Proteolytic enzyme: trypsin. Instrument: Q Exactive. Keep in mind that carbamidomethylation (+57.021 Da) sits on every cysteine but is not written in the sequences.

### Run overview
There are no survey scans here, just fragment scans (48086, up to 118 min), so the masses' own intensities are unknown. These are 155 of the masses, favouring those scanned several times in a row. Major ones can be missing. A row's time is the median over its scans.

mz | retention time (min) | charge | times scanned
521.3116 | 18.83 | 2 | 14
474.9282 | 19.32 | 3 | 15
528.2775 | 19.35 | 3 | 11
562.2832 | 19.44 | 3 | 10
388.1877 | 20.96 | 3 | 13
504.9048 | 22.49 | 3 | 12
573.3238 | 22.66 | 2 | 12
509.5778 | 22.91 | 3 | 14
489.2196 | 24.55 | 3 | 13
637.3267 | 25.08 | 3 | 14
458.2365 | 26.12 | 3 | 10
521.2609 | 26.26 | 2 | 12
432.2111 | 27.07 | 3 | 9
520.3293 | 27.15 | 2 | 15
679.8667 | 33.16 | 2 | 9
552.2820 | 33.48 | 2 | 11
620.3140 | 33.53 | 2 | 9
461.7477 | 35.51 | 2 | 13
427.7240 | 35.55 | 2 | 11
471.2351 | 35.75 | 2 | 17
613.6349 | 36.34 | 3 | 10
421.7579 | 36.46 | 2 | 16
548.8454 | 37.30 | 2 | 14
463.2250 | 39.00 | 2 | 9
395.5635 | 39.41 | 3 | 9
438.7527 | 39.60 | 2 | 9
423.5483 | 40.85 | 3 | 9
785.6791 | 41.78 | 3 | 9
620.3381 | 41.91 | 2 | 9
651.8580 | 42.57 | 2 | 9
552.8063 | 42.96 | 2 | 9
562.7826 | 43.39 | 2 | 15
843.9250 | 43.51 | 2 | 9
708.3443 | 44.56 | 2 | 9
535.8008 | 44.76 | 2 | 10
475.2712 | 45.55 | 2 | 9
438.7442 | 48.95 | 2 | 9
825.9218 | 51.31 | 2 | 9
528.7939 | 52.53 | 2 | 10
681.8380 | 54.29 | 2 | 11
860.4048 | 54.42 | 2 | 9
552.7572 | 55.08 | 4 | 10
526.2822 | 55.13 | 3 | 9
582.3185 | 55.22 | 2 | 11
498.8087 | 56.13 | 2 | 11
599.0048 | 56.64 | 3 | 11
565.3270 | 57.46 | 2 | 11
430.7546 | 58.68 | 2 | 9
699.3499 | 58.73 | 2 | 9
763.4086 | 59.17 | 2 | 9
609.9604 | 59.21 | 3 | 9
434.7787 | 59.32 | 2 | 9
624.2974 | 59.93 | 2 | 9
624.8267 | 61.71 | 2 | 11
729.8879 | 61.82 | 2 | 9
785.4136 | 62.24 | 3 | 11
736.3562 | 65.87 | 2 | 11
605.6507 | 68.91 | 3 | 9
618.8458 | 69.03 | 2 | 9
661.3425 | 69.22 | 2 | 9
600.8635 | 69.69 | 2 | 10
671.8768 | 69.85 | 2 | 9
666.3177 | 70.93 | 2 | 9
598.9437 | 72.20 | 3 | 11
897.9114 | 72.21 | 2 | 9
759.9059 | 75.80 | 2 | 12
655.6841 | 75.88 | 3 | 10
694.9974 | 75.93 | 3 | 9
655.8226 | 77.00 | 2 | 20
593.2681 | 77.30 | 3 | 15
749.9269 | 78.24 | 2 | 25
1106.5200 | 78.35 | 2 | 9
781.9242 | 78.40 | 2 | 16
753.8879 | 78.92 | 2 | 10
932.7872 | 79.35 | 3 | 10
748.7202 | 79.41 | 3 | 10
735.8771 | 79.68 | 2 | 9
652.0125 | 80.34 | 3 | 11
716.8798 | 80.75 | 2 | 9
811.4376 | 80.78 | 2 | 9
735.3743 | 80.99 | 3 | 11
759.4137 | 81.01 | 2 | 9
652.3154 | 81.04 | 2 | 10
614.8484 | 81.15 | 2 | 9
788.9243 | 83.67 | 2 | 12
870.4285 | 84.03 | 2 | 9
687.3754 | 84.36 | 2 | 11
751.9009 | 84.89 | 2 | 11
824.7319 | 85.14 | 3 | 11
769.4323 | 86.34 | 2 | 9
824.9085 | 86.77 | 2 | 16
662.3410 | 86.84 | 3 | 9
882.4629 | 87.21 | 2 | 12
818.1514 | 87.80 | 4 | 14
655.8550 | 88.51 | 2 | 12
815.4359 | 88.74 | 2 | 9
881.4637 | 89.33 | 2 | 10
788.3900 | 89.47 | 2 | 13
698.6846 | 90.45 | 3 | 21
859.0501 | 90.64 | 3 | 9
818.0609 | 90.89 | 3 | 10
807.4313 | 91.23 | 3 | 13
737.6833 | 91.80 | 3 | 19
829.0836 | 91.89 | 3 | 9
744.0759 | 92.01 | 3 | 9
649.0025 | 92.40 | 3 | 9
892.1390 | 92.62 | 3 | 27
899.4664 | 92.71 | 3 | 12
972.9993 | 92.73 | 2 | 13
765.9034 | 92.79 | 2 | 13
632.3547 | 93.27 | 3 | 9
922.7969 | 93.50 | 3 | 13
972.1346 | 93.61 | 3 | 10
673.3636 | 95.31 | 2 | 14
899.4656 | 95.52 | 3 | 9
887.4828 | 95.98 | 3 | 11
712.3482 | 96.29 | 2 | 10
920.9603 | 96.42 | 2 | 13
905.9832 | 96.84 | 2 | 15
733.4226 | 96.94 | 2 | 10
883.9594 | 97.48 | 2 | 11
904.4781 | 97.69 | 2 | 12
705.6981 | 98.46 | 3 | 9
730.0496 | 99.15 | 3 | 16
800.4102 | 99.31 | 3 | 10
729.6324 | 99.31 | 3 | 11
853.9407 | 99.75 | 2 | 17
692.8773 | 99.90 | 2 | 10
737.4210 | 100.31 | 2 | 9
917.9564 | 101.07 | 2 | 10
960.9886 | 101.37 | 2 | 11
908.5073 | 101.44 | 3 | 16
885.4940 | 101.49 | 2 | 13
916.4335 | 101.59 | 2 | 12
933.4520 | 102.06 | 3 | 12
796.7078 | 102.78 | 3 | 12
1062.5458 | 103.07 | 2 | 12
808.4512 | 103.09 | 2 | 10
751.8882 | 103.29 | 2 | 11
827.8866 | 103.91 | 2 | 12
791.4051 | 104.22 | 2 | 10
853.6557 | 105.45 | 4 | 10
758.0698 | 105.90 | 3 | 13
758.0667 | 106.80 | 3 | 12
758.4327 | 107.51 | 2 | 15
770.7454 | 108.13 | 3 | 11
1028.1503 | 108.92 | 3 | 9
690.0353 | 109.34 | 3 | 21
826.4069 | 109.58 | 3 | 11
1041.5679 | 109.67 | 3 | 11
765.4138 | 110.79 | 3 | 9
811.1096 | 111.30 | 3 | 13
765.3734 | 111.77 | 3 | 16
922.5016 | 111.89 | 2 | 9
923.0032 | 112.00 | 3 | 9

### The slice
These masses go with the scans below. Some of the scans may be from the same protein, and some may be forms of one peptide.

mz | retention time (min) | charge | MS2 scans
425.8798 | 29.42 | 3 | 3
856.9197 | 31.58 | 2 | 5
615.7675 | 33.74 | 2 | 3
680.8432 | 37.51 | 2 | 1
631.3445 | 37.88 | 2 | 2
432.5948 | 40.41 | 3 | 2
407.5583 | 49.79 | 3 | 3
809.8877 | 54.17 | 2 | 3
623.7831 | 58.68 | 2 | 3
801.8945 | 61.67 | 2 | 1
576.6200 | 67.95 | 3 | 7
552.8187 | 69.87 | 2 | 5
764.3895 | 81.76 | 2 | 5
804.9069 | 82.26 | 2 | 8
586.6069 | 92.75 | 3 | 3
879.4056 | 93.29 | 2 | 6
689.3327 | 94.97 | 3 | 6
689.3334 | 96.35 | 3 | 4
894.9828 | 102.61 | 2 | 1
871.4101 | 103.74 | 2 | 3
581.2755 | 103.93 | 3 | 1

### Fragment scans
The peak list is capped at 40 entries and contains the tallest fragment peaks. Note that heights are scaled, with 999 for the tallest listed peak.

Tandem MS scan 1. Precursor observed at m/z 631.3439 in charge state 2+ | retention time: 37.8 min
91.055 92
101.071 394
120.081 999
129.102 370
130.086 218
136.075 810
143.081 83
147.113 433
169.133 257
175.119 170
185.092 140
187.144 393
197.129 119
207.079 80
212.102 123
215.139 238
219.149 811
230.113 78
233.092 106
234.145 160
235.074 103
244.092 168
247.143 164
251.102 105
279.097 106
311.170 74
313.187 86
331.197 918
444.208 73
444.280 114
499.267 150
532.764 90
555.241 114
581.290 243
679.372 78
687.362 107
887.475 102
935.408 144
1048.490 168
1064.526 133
Putative peptide: FVQTVNEIPSK (prob. 0.99)
Fragment assignments: 147.11 y1+ | 234.15 y2+ | 331.20 y3+ | 444.28 y4+ | 687.36 y6+ | 887.48 y8+ | 247.14 b2+ | 129.10 y1-H2O+ | 130.09 y1-NH3+ | 313.19 y3-H2O+ | 499.27 y9-H2O++ | 219.15 a2+ | 185.09 PS internal | 212.10 QT-H2O internal | 230.11 QT internal | 244.09 NE internal | 444.21 TVNE internal | 101.07 Imm-Q | 120.08 Imm-F

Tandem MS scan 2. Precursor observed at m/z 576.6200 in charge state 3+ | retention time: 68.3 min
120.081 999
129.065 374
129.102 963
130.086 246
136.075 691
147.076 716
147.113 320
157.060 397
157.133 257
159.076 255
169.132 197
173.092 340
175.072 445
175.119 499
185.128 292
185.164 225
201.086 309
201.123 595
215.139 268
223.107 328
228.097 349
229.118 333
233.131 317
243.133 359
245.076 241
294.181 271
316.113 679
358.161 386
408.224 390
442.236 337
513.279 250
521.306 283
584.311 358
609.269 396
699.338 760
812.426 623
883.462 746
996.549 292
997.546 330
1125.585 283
Putative peptide: SSAEDIELAIDAAH[+15.9949]AAK (prob. 0.70)
Fragment assignments: 147.11 y1+ | 442.24 y4+ | 513.28 y5+ | 584.31 y6+ | 699.34 y7+ | 812.43 y8+ | 883.46 y9+ | 996.55 y10+ | 1125.59 y11+ | 175.07 b2+ | 129.10 y1-H2O+ | 130.09 y1-NH3+ | 201.12 y2-NH3+ | 157.06 b2-H2O+ | 228.10 b3-H2O+ | 147.08 a2+ | 157.13 LA-CO internal | 159.08 SA internal | 173.09 AE-CO internal | 185.13 LA internal | 201.09 AE internal | 215.14 IE-CO internal | 229.12 DI internal | 243.13 IE internal | 245.08 ED internal | 316.11 AED internal | 358.16 EDI internal | 997.55 y10+ isotope

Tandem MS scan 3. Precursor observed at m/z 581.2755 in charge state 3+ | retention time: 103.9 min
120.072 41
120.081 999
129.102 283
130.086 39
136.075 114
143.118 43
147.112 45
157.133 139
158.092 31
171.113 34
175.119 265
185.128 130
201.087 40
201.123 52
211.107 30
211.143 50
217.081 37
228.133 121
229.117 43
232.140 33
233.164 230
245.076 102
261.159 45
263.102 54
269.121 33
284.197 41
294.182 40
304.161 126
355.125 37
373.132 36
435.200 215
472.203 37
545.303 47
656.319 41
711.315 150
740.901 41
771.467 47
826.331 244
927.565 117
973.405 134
Putative peptide: ALVQEDIFDEFMER (prob. 0.99)
Fragment assignments: 175.12 y1+ | 304.16 y2+ | 435.20 y3+ | 711.32 y5+ | 826.33 y6+ | 973.41 y7+ | 185.13 b2+ | 284.20 b3+ | 656.32 b6+ | 158.09 y1-NH3+ | 157.13 a2+ | 201.12 DI-CO internal | 217.08 ED-CO internal | 228.13 VQ internal | 229.12 DI internal | 233.16 IF-CO internal | 245.08 ED internal | 261.16 IF internal | 263.10 FD internal | 355.13 QED-H2O internal | 373.13 QED internal | 472.20 VQED internal | 120.08 Imm-F

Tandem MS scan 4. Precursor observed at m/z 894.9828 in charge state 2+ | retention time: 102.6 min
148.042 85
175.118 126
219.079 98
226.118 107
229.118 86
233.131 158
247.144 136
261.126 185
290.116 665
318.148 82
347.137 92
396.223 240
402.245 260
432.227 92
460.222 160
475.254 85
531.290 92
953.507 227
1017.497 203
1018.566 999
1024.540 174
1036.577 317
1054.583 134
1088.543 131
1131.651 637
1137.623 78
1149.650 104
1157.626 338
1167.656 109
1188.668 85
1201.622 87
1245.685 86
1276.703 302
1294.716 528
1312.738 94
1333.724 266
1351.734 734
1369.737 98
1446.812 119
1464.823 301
Putative peptide: FVVELIAPIAM[+15.9949]DEGLR (prob. 0.90)
Fragment assignments: 175.12 y1+ | 1017.50 y9+ | 1088.54 y10+ | 1201.62 y11+ | 247.14 b2+ | 475.25 b4+ | 953.51 y9-CH4SO+ | 1024.54 y10-CH4SO+ | 1137.62 y11-CH4SO+

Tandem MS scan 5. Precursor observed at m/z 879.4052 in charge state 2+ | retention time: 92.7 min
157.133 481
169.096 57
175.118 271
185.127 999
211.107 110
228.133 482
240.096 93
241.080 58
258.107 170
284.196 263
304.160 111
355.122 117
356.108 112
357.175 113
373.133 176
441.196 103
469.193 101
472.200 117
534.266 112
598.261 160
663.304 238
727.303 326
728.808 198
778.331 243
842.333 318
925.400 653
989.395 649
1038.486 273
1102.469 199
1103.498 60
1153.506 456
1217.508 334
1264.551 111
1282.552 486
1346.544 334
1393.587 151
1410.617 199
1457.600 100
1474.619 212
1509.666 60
Compared with scan 3, this peptide measures about 15.99 Da heavier. Recurring here: scan 3's b2+, b3+, y1+ and y2+. Shifted by that mass: that scan's y5+ to 727.30, y6+ to 842.33, y7+ to 989.40.
Putative peptide: ALVQEDIFDEFM[+15.9949]ER (prob. 0.99)
Fragment assignments: 175.12 y1+ | 304.16 y2+ | 598.26 y4+ | 727.30 y5+ | 842.33 y6+ | 989.40 y7+ | 1102.47 y8+ | 1217.51 y9+ | 1346.54 y10+ | 1474.62 y11+ | 185.13 b2+ | 284.20 b3+ | 534.27 y4-CH4SO+ | 663.30 y5-CH4SO+ | 925.40 y7-CH4SO+ | 1038.49 y8-CH4SO+ | 1153.51 y9-CH4SO+ | 1282.55 y10-CH4SO+ | 728.81 y11-H2O++ | 1509.67 y12-CH4SO+ | 778.33 y12-H2O++ | 157.13 a2+ | 228.13 VQ internal | 240.10 QE-H2O internal | 258.11 QE internal | 355.12 QED-H2O internal | 357.18 VQE internal | 373.13 QED internal | 472.20 VQED internal

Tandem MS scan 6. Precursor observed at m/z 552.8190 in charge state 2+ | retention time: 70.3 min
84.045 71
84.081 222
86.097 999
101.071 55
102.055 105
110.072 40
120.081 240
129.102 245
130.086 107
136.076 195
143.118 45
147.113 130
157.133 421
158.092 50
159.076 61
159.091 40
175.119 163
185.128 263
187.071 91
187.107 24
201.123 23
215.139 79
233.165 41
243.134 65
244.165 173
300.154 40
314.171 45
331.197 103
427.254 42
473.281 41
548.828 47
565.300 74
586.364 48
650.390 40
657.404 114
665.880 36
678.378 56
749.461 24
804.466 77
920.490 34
Putative peptide: ALELLAYSPK (prob. 0.99)
Fragment assignments: 147.11 y1+ | 244.17 y2+ | 331.20 y3+ | 565.30 y5+ | 678.38 y6+ | 185.13 b2+ | 314.17 b3+ | 427.25 b4+ | 129.10 y1-H2O+ | 130.09 y1-NH3+ | 157.13 a2+ | 215.14 LE-CO internal | 243.13 LE internal | 84.05 Imm-E-H2O | 84.08 Imm-K-NH3 | 86.10 Imm-L/I | 102.06 Imm-E | 136.08 Imm-Y

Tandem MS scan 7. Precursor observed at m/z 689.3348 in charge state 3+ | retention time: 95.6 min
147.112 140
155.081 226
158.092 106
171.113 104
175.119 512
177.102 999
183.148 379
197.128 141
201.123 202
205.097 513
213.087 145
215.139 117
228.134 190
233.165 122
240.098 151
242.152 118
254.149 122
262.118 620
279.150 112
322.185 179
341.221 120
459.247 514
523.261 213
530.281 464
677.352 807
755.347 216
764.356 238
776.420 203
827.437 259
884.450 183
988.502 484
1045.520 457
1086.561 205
Putative peptide: GFGFIQQENGPDVFAHFR (prob. 0.99)
Fragment assignments: 175.12 y1+ | 322.19 y2+ | 459.25 y3+ | 530.28 y4+ | 677.35 y5+ | 776.42 y6+ | 988.50 y8+ | 1045.52 y9+ | 523.26 y9++ | 205.10 b2+ | 262.12 b3+ | 158.09 y1-NH3+ | 764.36 y13-NH3++ | 177.10 a2+ | 155.08 GP internal | 213.09 PD internal | 242.15 IQ internal

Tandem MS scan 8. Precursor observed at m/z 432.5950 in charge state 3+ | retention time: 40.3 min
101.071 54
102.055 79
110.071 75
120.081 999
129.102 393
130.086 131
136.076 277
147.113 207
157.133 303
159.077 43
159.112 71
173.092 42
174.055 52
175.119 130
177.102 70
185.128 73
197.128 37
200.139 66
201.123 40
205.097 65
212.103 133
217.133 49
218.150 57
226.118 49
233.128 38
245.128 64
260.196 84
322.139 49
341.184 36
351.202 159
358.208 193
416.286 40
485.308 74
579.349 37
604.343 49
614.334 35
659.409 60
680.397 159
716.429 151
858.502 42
Putative peptide: LPNISASKPQLK (prob. 0.90)
Fragment assignments: 147.11 y1+ | 260.20 y2+ | 485.31 y4+ | 858.50 y8+ | 129.10 y1-H2O+ | 130.09 y1-NH3+ | 101.07 Imm-Q

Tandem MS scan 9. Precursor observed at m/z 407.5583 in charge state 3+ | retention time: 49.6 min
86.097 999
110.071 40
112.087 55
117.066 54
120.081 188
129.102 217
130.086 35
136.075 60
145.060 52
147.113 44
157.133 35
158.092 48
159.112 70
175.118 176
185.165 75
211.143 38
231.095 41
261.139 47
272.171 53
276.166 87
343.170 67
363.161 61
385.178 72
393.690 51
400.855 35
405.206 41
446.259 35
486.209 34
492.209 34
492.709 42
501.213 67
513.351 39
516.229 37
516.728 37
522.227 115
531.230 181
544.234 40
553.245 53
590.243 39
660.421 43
Putative peptide: SGSVTEFLKPR (prob. 0.99)
Fragment assignments: 175.12 y1+ | 272.17 y2+ | 513.35 y4+ | 660.42 y5+ | 145.06 b2+ | 158.09 y1-NH3+ | 117.07 a2+ | 231.10 TE internal | 86.10 Imm-L/I | 112.09 Imm-R-NH3 | 120.08 Imm-F

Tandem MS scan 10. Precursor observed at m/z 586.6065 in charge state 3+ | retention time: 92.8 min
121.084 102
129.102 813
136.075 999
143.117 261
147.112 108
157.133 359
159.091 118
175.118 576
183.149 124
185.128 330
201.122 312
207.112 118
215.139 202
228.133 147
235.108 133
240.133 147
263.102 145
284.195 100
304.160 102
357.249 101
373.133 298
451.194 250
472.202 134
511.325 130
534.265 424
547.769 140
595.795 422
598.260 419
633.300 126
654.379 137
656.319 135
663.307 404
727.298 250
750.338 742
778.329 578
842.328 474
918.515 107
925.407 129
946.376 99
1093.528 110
The same neutral mass as scan 5, at another charge and at about the same time. Recurring here: that scan's b2+, b3+, y1+, y2+, y4+, y5+ and y6+.
Putative peptide: ALVQEDIFDEFM[+15.9949]ER (prob. 0.99)
Fragment assignments: 175.12 y1+ | 304.16 y2+ | 451.19 y3+ | 598.26 y4+ | 727.30 y5+ | 842.33 y6+ | 185.13 b2+ | 284.20 b3+ | 656.32 b6+ | 534.27 y4-CH4SO+ | 663.31 y5-CH4SO+ | 778.33 y12-H2O++ | 157.13 a2+ | 373.13 QED internal | 472.20 VQED internal

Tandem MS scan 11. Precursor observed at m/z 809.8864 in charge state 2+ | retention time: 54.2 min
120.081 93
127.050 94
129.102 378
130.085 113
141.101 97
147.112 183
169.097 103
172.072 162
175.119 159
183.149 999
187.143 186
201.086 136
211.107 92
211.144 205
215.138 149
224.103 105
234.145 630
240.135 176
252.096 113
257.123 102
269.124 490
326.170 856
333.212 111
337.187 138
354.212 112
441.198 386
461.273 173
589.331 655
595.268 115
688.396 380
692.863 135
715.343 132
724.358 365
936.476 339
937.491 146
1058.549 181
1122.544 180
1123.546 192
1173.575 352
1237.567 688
Putative peptide: GNPLDDATM[+15.9949]VGAQVSK (prob. 0.90)
Fragment assignments: 147.11 y1+ | 234.15 y2+ | 333.21 y3+ | 461.27 y4+ | 589.33 y6+ | 688.40 y7+ | 936.48 y9+ | 1122.54 y11+ | 1237.57 y12+ | 724.36 y14++ | 172.07 b2+ | 269.12 b3+ | 129.10 y1-H2O+ | 130.09 y1-NH3+ | 1058.55 y11-CH4SO+ | 1173.58 y12-CH4SO+ | 715.34 y14-H2O++ | 252.10 b3-NH3+ | 183.15 PL-CO internal | 211.14 PL internal | 257.12 GAQ internal | 326.17 PLD internal | 441.20 PLDD internal | 1123.55 y11+ isotope

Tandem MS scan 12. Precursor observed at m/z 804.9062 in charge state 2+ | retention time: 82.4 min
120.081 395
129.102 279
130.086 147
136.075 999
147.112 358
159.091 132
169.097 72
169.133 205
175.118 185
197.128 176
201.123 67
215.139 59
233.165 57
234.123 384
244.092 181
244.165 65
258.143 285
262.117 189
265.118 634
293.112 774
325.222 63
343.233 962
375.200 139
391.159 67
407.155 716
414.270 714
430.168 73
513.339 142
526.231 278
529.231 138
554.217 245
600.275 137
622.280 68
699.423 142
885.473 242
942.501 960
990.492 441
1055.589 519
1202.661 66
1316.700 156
Putative peptide: YENFIGGEWVAPVK (prob. 0.99)
Fragment assignments: 147.11 y1+ | 343.23 y3+ | 414.27 y4+ | 513.34 y5+ | 699.42 y6+ | 885.47 y8+ | 942.50 y9+ | 1055.59 y10+ | 1202.66 y11+ | 1316.70 y12+ | 293.11 b2+ | 407.16 b3+ | 129.10 y1-H2O+ | 130.09 y1-NH3+ | 325.22 y3-H2O+ | 265.12 a2+ | 169.10 AP internal | 169.13 PV-CO internal | 197.13 PV internal | 234.12 NF-CO internal | 244.09 EN internal | 262.12 NF internal | 375.20 NFI internal | 391.16 ENF internal | 430.17 GGEW internal | 120.08 Imm-F | 136.08 Imm-Y | 159.09 Imm-W

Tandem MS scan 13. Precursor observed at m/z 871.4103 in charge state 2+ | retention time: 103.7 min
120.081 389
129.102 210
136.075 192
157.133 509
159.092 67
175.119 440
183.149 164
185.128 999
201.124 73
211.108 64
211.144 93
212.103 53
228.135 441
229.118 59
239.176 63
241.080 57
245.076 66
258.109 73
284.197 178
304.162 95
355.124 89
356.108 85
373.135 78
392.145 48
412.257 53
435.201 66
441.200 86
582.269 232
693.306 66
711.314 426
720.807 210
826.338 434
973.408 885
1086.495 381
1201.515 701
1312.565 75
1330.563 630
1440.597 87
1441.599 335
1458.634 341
Same neutral mass as scan 3, in a different charge state and at about the same time. The peaks in common include scan 3's b2+, b3+, y1+, y2+, y3+, y5+, y6+ and y7+.
Putative peptide: ALVQEDIFDEFMER (prob. 0.99)
Fragment assignments: 175.12 y1+ | 304.16 y2+ | 435.20 y3+ | 582.27 y4+ | 711.31 y5+ | 826.34 y6+ | 973.41 y7+ | 1086.50 y8+ | 1201.52 y9+ | 1330.56 y10+ | 1458.63 y11+ | 185.13 b2+ | 284.20 b3+ | 412.26 b4+ | 693.31 y5-H2O+ | 1440.60 y11-H2O+ | 1441.60 y11-NH3+ | 720.81 y11-H2O++ | 157.13 a2+ | 201.12 DI-CO internal | 228.14 VQ internal | 229.12 DI internal | 245.08 ED internal | 258.11 QE internal | 355.12 QED-H2O internal | 373.14 QED internal | 392.15 FDE internal | 120.08 Imm-F

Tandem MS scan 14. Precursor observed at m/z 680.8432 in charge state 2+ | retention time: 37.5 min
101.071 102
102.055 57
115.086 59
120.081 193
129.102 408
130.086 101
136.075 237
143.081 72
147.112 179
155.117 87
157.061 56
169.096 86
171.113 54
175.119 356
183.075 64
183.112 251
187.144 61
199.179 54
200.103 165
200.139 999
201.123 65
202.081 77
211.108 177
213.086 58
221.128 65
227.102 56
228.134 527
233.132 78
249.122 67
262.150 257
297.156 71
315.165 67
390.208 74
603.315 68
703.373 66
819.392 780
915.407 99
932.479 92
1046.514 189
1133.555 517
Putative peptide: NLSNISENVSGAR (prob. 0.99)
Fragment assignments: 175.12 y1+ | 390.21 y4+ | 603.32 y6+ | 819.39 y8+ | 932.48 y9+ | 1046.51 y10+ | 1133.56 y11+ | 228.13 b2+ | 315.17 b3+ | 211.11 b2-NH3+ | 297.16 b3-H2O+ | 200.14 a2+ | 183.11 LS-H2O internal | 201.12 LS internal | 202.08 SN internal | 102.06 Imm-E

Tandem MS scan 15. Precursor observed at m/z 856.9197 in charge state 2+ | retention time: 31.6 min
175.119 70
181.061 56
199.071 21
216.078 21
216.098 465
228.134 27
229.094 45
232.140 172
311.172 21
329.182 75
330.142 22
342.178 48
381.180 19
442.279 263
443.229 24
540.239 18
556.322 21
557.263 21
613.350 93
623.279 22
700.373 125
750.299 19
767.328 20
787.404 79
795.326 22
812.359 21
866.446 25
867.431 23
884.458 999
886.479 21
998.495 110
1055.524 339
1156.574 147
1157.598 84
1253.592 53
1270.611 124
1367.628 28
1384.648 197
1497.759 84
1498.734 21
Putative peptide: SQLNNTGNPSSGNPLGR (prob. 0.99)
Fragment assignments: 175.12 y1+ | 232.14 y2+ | 442.28 y4+ | 556.32 y5+ | 613.35 y6+ | 700.37 y7+ | 787.40 y8+ | 884.46 y9+ | 998.50 y10+ | 1055.52 y11+ | 1156.57 y12+ | 1270.61 y13+ | 1384.65 y14+ | 1497.76 y15+ | 216.10 b2+ | 329.18 b3+ | 443.23 b4+ | 557.26 b5+ | 866.45 y9-H2O+ | 867.43 y9-NH3+ | 1253.59 y13-NH3+ | 1367.63 y14-NH3+ | 199.07 b2-NH3+ | 311.17 b3-H2O+ | 540.24 b5-NH3+ | 812.36 b8-NH3+ | 228.13 LN internal | 229.09 NN internal | 330.14 NNT internal | 342.18 LNN internal

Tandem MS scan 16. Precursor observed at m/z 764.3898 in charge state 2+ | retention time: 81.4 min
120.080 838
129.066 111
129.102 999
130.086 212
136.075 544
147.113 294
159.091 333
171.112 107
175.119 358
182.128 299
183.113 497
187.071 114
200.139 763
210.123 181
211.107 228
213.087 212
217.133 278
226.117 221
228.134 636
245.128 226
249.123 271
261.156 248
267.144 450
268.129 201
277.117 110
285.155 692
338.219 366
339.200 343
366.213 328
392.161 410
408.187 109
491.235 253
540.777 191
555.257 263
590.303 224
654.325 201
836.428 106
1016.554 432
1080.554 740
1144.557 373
Putative peptide: QVGVPFM[+15.9949]VVFM[+15.9949]NK (prob. 0.99)
Fragment assignments: 147.11 y1+ | 261.16 y2+ | 408.19 y3+ | 555.26 y4+ | 654.33 y5+ | 1144.56 y9+ | 228.13 b2+ | 285.16 b3+ | 129.10 y1-H2O+ | 130.09 y1-NH3+ | 836.43 y7-CH4SO+ | 1080.55 y9-CH4SO+ | 210.12 b2-H2O+ | 211.11 b2-NH3+ | 267.14 b3-H2O+ | 268.13 b3-NH3+ | 366.21 b4-H2O+ | 200.14 a2+ | 217.13 PF-CO internal | 245.13 PF internal | 392.16 PFM[+15.9949] internal | 590.30 PFM[+15.9949]VV internal | 120.08 Imm-F

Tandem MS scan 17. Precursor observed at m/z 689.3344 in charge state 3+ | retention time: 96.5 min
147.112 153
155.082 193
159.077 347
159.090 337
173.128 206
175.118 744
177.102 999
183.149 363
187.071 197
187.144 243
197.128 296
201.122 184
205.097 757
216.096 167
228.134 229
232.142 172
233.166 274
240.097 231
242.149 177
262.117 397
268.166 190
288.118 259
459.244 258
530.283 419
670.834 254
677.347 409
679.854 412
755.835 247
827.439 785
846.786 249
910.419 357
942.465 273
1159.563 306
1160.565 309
Same precursor as scan 7. The peaks in common include that scan's b2+, b3+, y1+, y3+, y4+ and y5+.
Putative peptide: GFGFIQQENGPDVFAHFR (prob. 0.90)
Fragment assignments: 175.12 y1+ | 459.24 y3+ | 530.28 y4+ | 677.35 y5+ | 1159.56 y10+ | 205.10 b2+ | 262.12 b3+ | 177.10 a2+ | 1160.57 y10+ isotope

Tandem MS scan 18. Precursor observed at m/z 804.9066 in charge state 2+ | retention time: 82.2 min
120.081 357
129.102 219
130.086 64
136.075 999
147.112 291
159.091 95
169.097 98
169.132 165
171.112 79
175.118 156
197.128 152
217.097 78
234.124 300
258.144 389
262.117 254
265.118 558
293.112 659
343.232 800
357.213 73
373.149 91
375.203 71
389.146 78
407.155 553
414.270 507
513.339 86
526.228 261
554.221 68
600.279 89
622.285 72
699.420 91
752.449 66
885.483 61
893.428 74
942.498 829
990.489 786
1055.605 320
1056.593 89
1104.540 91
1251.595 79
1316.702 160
Same precursor as scan 12 and at about the same time. The peaks in common include scan 12's y1+, y3+, y4+, y5+, y6+, y8+, y9+ and y12+.
Putative peptide: YENFIGGEWVAPVK (prob. 0.99)
Fragment assignments: 147.11 y1+ | 343.23 y3+ | 414.27 y4+ | 513.34 y5+ | 699.42 y6+ | 885.48 y8+ | 942.50 y9+ | 1316.70 y12+ | 293.11 b2+ | 407.16 b3+ | 554.22 b4+ | 129.10 y1-H2O+ | 130.09 y1-NH3+ | 389.15 b3-H2O+ | 265.12 a2+ | 526.23 a4+ | 169.10 AP internal | 169.13 PV-CO internal | 171.11 IG internal | 197.13 PV internal | 234.12 NF-CO internal | 262.12 NF internal | 373.15 GEW internal | 375.20 NFI internal | 120.08 Imm-F | 136.08 Imm-Y | 159.09 Imm-W

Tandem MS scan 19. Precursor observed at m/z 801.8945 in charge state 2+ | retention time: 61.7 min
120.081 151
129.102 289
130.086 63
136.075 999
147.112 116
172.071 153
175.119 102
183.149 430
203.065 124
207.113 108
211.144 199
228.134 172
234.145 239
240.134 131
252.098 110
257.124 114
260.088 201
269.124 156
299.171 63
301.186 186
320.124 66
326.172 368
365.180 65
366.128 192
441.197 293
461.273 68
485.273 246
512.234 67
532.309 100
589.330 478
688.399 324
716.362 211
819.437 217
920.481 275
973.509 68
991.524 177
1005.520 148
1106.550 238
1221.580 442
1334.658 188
Compared with scan 11, the neutral mass is about 15.98 Da lighter. Shared peaks include that scan's b2+, b3+, y1+, y2+, y4+, y6+ and y7+. Shifted by that mass, divided by the ion's charge: that scan's y9+ to 920.48, y11+ to 1106.55, y12+ to 1221.58, y14++ to 716.36.
Putative peptide: GNPLDDATMVGAQVSK (prob. 0.99)
Fragment assignments: 147.11 y1+ | 234.15 y2+ | 461.27 y4+ | 532.31 y5+ | 589.33 y6+ | 688.40 y7+ | 819.44 y8+ | 920.48 y9+ | 991.52 y10+ | 1106.55 y11+ | 1221.58 y12+ | 1334.66 y13+ | 716.36 y14++ | 172.07 b2+ | 269.12 b3+ | 129.10 y1-H2O+ | 130.09 y1-NH3+ | 973.51 y10-H2O+ | 252.10 b3-NH3+ | 365.18 b4-NH3+ | 183.15 PL-CO internal | 211.14 PL internal | 228.13 QV internal | 257.12 GAQ internal | 299.17 AQV internal | 326.17 PLD internal | 441.20 PLDD internal | 512.23 PLDDA internal

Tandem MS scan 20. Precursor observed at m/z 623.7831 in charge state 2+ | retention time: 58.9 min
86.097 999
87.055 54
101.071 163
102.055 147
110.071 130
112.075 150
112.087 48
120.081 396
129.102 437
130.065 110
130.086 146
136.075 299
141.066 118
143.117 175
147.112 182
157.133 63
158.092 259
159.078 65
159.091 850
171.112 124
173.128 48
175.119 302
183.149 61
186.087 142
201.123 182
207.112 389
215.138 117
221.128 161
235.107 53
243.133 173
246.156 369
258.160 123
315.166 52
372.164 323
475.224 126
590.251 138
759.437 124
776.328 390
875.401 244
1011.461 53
Putative peptide: NAWVWDNDAR (prob. 0.99)
Fragment assignments: 175.12 y1+ | 246.16 y2+ | 475.22 y4+ | 590.25 y5+ | 776.33 y6+ | 875.40 y7+ | 186.09 b2+ | 372.16 b3+ | 87.06 a1+ | 158.09 a2+ | 112.09 Imm-R-NH3 | 159.09 Imm-W

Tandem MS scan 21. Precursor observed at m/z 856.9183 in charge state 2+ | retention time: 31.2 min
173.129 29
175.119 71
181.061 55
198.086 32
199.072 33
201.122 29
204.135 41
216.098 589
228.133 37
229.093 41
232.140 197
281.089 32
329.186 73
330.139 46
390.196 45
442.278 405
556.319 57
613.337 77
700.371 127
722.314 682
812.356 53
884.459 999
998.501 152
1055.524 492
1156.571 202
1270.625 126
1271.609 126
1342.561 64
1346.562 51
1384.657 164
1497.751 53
The same precursor as scan 15 and at about the same time. The peaks in common include that scan's y7+, y9+, y10+, y11+, y12+, y13+, y14+ and y15+.
Putative peptide: SQLNNTGNPSSGNPLGR (prob. 0.99)
Fragment assignments: 175.12 y1+ | 232.14 y2+ | 442.28 y4+ | 556.32 y5+ | 613.34 y6+ | 700.37 y7+ | 884.46 y9+ | 998.50 y10+ | 1055.52 y11+ | 1156.57 y12+ | 1270.63 y13+ | 1384.66 y14+ | 1497.75 y15+ | 216.10 b2+ | 329.19 b3+ | 198.09 b2-H2O+ | 199.07 b2-NH3+ | 812.36 b8-NH3+ | 228.13 LN internal | 229.09 NN internal | 330.14 NNT internal

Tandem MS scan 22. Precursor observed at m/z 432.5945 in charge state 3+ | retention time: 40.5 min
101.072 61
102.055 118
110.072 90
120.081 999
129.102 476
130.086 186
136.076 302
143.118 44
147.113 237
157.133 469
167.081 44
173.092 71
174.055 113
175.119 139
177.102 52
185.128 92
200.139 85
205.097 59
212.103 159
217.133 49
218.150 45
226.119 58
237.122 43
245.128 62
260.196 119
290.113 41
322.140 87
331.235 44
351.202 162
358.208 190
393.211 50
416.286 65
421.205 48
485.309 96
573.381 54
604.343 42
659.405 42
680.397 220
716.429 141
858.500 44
The same precursor as scan 8 and at about the same time. The peaks in common include scan 8's y1+, y2+, y4+ and y8+.
Putative peptide: LPNISASKPQLK (prob. 0.90)
Fragment assignments: 147.11 y1+ | 260.20 y2+ | 485.31 y4+ | 858.50 y8+ | 129.10 y1-H2O+ | 130.09 y1-NH3+ | 101.07 Imm-Q

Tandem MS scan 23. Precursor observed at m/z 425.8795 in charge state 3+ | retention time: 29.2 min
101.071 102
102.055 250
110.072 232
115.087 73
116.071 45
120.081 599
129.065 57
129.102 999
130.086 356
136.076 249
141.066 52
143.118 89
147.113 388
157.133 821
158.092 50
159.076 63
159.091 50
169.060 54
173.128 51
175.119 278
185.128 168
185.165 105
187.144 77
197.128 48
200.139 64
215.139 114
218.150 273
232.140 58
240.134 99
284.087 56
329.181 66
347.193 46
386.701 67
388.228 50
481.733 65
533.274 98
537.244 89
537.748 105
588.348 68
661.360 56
Putative peptide: ALEGDEKWEAK (prob. 0.99)
Fragment assignments: 147.11 y1+ | 218.15 y2+ | 347.19 y3+ | 533.27 y4+ | 661.36 y5+ | 481.73 y8++ | 185.13 b2+ | 129.10 y1-H2O+ | 130.09 y1-NH3+ | 200.14 y2-H2O+ | 329.18 y3-H2O+ | 386.70 y6-H2O++ | 537.24 y9-H2O++ | 157.13 a2+ | 102.06 Imm-E | 159.09 Imm-W | 537.75 y9-H2O++ isotope

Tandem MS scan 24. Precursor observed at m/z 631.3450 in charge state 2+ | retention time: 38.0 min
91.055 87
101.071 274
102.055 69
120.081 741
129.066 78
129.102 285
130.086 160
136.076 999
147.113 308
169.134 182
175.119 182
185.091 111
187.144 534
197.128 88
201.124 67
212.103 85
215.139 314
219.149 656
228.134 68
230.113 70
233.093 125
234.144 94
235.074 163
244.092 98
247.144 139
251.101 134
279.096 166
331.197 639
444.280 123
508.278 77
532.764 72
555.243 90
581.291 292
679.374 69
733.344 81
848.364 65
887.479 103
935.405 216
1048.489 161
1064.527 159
The same precursor as scan 1 and at about the same time. Shared peaks include that scan's b2+, y1+, y2+, y3+, y4+ and y8+.
Putative peptide: FVQTVNEIPSK (prob. 0.95)
Fragment assignments: 147.11 y1+ | 234.14 y2+ | 331.20 y3+ | 444.28 y4+ | 887.48 y8+ | 508.28 y9++ | 247.14 b2+ | 129.10 y1-H2O+ | 130.09 y1-NH3+ | 219.15 a2+ | 101.07 Imm-Q | 102.06 Imm-E | 120.08 Imm-F

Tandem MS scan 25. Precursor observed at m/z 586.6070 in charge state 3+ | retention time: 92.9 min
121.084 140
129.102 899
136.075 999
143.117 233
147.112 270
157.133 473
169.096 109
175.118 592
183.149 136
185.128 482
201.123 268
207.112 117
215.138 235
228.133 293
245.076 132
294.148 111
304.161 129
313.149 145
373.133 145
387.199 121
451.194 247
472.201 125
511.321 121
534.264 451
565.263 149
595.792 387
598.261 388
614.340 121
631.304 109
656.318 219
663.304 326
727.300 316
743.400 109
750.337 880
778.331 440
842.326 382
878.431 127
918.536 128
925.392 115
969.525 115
The same precursor as scan 10 and at about the same time. Shared peaks include that scan's b2+, b6+, y1+, y2+, y3+, y4+, y5+ and y6+.
Putative peptide: ALVQEDIFDEFM[+15.9949]ER (prob. 0.99)
Fragment assignments: 175.12 y1+ | 304.16 y2+ | 451.19 y3+ | 598.26 y4+ | 727.30 y5+ | 842.33 y6+ | 185.13 b2+ | 656.32 b6+ | 387.20 y3-CH4SO+ | 534.26 y4-CH4SO+ | 663.30 y5-CH4SO+ | 778.33 y12-H2O++ | 157.13 a2+ | 373.13 QED internal | 472.20 VQED internal

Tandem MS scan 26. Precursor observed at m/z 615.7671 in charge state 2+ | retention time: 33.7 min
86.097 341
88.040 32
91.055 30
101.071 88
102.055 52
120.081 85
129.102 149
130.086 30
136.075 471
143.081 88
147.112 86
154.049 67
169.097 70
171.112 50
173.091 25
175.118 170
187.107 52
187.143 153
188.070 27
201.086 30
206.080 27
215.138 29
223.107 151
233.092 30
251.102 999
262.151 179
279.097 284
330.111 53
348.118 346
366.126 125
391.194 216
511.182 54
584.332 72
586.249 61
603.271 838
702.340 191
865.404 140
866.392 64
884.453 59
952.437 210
Putative peptide: DYSYVPDESR (prob. 0.99)
Fragment assignments: 175.12 y1+ | 262.15 y2+ | 391.19 y3+ | 603.27 y5+ | 702.34 y6+ | 865.40 y7+ | 952.44 y8+ | 279.10 b2+ | 366.13 b3+ | 586.25 y5-NH3+ | 348.12 b3-H2O+ | 511.18 b4-H2O+ | 88.04 a1+ | 251.10 a2+ | 102.06 Imm-E | 136.08 Imm-Y

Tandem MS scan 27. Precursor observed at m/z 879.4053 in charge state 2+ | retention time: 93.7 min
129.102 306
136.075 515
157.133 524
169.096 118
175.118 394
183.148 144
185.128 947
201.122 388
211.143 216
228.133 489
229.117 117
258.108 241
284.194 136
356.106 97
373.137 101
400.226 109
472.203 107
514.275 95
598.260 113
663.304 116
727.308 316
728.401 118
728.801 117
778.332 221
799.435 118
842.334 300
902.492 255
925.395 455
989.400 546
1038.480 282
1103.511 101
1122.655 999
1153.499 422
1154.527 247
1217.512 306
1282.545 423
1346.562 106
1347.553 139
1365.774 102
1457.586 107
Same precursor as scan 5. Shared peaks include that scan's b3+, y1+, y4+, y5+, y6+, y7+, y9+ and y10+.
Putative peptide: ALVQEDIFDEFM[+15.9949]ER (prob. 0.99)
Fragment assignments: 175.12 y1+ | 598.26 y4+ | 727.31 y5+ | 842.33 y6+ | 989.40 y7+ | 1217.51 y9+ | 1346.56 y10+ | 185.13 b2+ | 284.19 b3+ | 663.30 y5-CH4SO+ | 1038.48 y8-CH4SO+ | 1457.59 y11-NH3+ | 728.80 y11-H2O++ | 778.33 y12-H2O++ | 157.13 a2+ | 373.14 QED internal | 472.20 VQED internal

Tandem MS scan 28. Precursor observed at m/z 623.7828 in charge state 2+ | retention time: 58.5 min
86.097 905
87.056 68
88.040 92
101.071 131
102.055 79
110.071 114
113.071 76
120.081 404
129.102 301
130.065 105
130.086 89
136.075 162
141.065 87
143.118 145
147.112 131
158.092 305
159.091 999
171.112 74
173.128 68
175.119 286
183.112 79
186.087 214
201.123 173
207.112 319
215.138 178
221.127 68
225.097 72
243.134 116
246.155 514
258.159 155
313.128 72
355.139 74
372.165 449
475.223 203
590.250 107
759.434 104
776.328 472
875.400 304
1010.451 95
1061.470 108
The same precursor as scan 20 and at about the same time. Recurring here: that scan's b2+, b3+, y1+, y2+, y4+, y5+, y6+ and y7+.
Putative peptide: NAWVWDNDAR (prob. 0.99)
Fragment assignments: 175.12 y1+ | 246.16 y2+ | 475.22 y4+ | 590.25 y5+ | 776.33 y6+ | 875.40 y7+ | 1061.47 y8+ | 186.09 b2+ | 372.17 b3+ | 355.14 b3-NH3+ | 87.06 a1+ | 158.09 a2+ | 88.04 Imm-D | 159.09 Imm-W

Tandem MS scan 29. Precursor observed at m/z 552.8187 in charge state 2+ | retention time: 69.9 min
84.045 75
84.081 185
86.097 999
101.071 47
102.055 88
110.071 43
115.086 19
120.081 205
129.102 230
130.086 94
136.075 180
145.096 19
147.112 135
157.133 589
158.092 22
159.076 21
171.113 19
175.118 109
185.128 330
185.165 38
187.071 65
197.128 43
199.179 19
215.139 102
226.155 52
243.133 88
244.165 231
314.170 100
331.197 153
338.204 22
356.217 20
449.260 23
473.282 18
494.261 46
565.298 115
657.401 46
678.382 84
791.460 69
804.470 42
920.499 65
The same precursor as scan 6 and at about the same time. The peaks in common include scan 6's b2+, b3+, y1+, y2+, y3+, y5+ and y6+.
Putative peptide: ALELLAYSPK (prob. 0.99)
Fragment assignments: 147.11 y1+ | 244.17 y2+ | 331.20 y3+ | 494.26 y4+ | 565.30 y5+ | 678.38 y6+ | 791.46 y7+ | 920.50 y8+ | 185.13 b2+ | 314.17 b3+ | 129.10 y1-H2O+ | 130.09 y1-NH3+ | 226.16 y2-H2O+ | 157.13 a2+ | 215.14 LE-CO internal | 243.13 LE internal | 338.20 LEL-H2O internal | 356.22 LEL internal | 84.05 Imm-E-H2O | 84.08 Imm-K-NH3 | 86.10 Imm-L/I | 102.06 Imm-E | 136.08 Imm-Y

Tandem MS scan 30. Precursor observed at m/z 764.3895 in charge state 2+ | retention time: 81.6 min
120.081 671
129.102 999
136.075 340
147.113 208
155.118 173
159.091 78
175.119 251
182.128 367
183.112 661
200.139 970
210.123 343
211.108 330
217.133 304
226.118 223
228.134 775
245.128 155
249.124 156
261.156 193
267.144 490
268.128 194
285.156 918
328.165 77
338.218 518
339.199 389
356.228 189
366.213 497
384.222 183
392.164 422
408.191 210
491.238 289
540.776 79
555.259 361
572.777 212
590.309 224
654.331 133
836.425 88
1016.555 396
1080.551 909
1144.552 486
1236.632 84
The same precursor as scan 16 and at about the same time. Shared peaks include that scan's b2+, b3+, y1+, y2+, y3+, y4+, y5+ and y9+.
Putative peptide: QVGVPFM[+15.9949]VVFM[+15.9949]NK (prob. 0.99)
Fragment assignments: 147.11 y1+ | 261.16 y2+ | 408.19 y3+ | 555.26 y4+ | 654.33 y5+ | 1144.55 y9+ | 572.78 y9++ | 228.13 b2+ | 285.16 b3+ | 384.22 b4+ | 129.10 y1-H2O+ | 1080.55 y9-CH4SO+ | 210.12 b2-H2O+ | 211.11 b2-NH3+ | 267.14 b3-H2O+ | 268.13 b3-NH3+ | 366.21 b4-H2O+ | 200.14 a2+ | 356.23 a4+ | 217.13 PF-CO internal | 245.13 PF internal | 392.16 PFM[+15.9949] internal | 120.08 Imm-F

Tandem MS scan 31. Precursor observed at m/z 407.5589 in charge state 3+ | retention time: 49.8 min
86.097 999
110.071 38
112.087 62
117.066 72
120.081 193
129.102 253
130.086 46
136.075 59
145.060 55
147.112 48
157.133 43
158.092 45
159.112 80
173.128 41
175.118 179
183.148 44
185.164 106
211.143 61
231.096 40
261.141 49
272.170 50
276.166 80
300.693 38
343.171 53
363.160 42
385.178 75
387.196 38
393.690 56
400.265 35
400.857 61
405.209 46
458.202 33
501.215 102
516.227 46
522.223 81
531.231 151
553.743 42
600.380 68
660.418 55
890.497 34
Same precursor as scan 9 and at about the same time. Shared peaks include scan 9's b2+, y1+, y2+ and y5+.
Putative peptide: SGSVTEFLKPR (prob. 0.99)
Fragment assignments: 175.12 y1+ | 272.17 y2+ | 400.27 y3+ | 660.42 y5+ | 890.50 y7+ | 145.06 b2+ | 158.09 y1-NH3+ | 117.07 a2+ | 231.10 TE internal | 86.10 Imm-L/I | 112.09 Imm-R-NH3 | 120.08 Imm-F

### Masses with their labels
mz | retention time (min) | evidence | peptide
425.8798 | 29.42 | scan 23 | ALEGDEKWEAK
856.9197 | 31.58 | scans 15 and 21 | SQLNNTGNPSSGNPLGR
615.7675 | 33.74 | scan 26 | DYSYVPDESR
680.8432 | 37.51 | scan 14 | NLSNISENVSGAR
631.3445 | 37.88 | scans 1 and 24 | FVQTVNEIPSK
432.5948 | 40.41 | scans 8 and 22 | LPNISASKPQLK
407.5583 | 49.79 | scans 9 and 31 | SGSVTEFLKPR
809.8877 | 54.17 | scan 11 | GNPLDDATM[+15.9949]VGAQVSK
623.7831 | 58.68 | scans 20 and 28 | NAWVWDNDAR
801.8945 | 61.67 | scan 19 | GNPLDDATMVGAQVSK
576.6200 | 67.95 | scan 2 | SSAEDIELAIDAAH[+15.9949]AAK (uncertain)
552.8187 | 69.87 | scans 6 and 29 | ALELLAYSPK
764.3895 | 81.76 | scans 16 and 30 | QVGVPFM[+15.9949]VVFM[+15.9949]NK
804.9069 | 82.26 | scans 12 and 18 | YENFIGGEWVAPVK
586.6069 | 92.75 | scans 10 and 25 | ALVQEDIFDEFM[+15.9949]ER
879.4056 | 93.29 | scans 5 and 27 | ALVQEDIFDEFM[+15.9949]ER
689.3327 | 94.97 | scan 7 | GFGFIQQENGPDVFAHFR
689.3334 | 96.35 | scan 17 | GFGFIQQENGPDVFAHFR
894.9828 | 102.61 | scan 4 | FVVELIAPIAM[+15.9949]DEGLR
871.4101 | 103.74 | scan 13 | ALVQEDIFDEFMER
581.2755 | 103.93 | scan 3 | ALVQEDIFDEFMER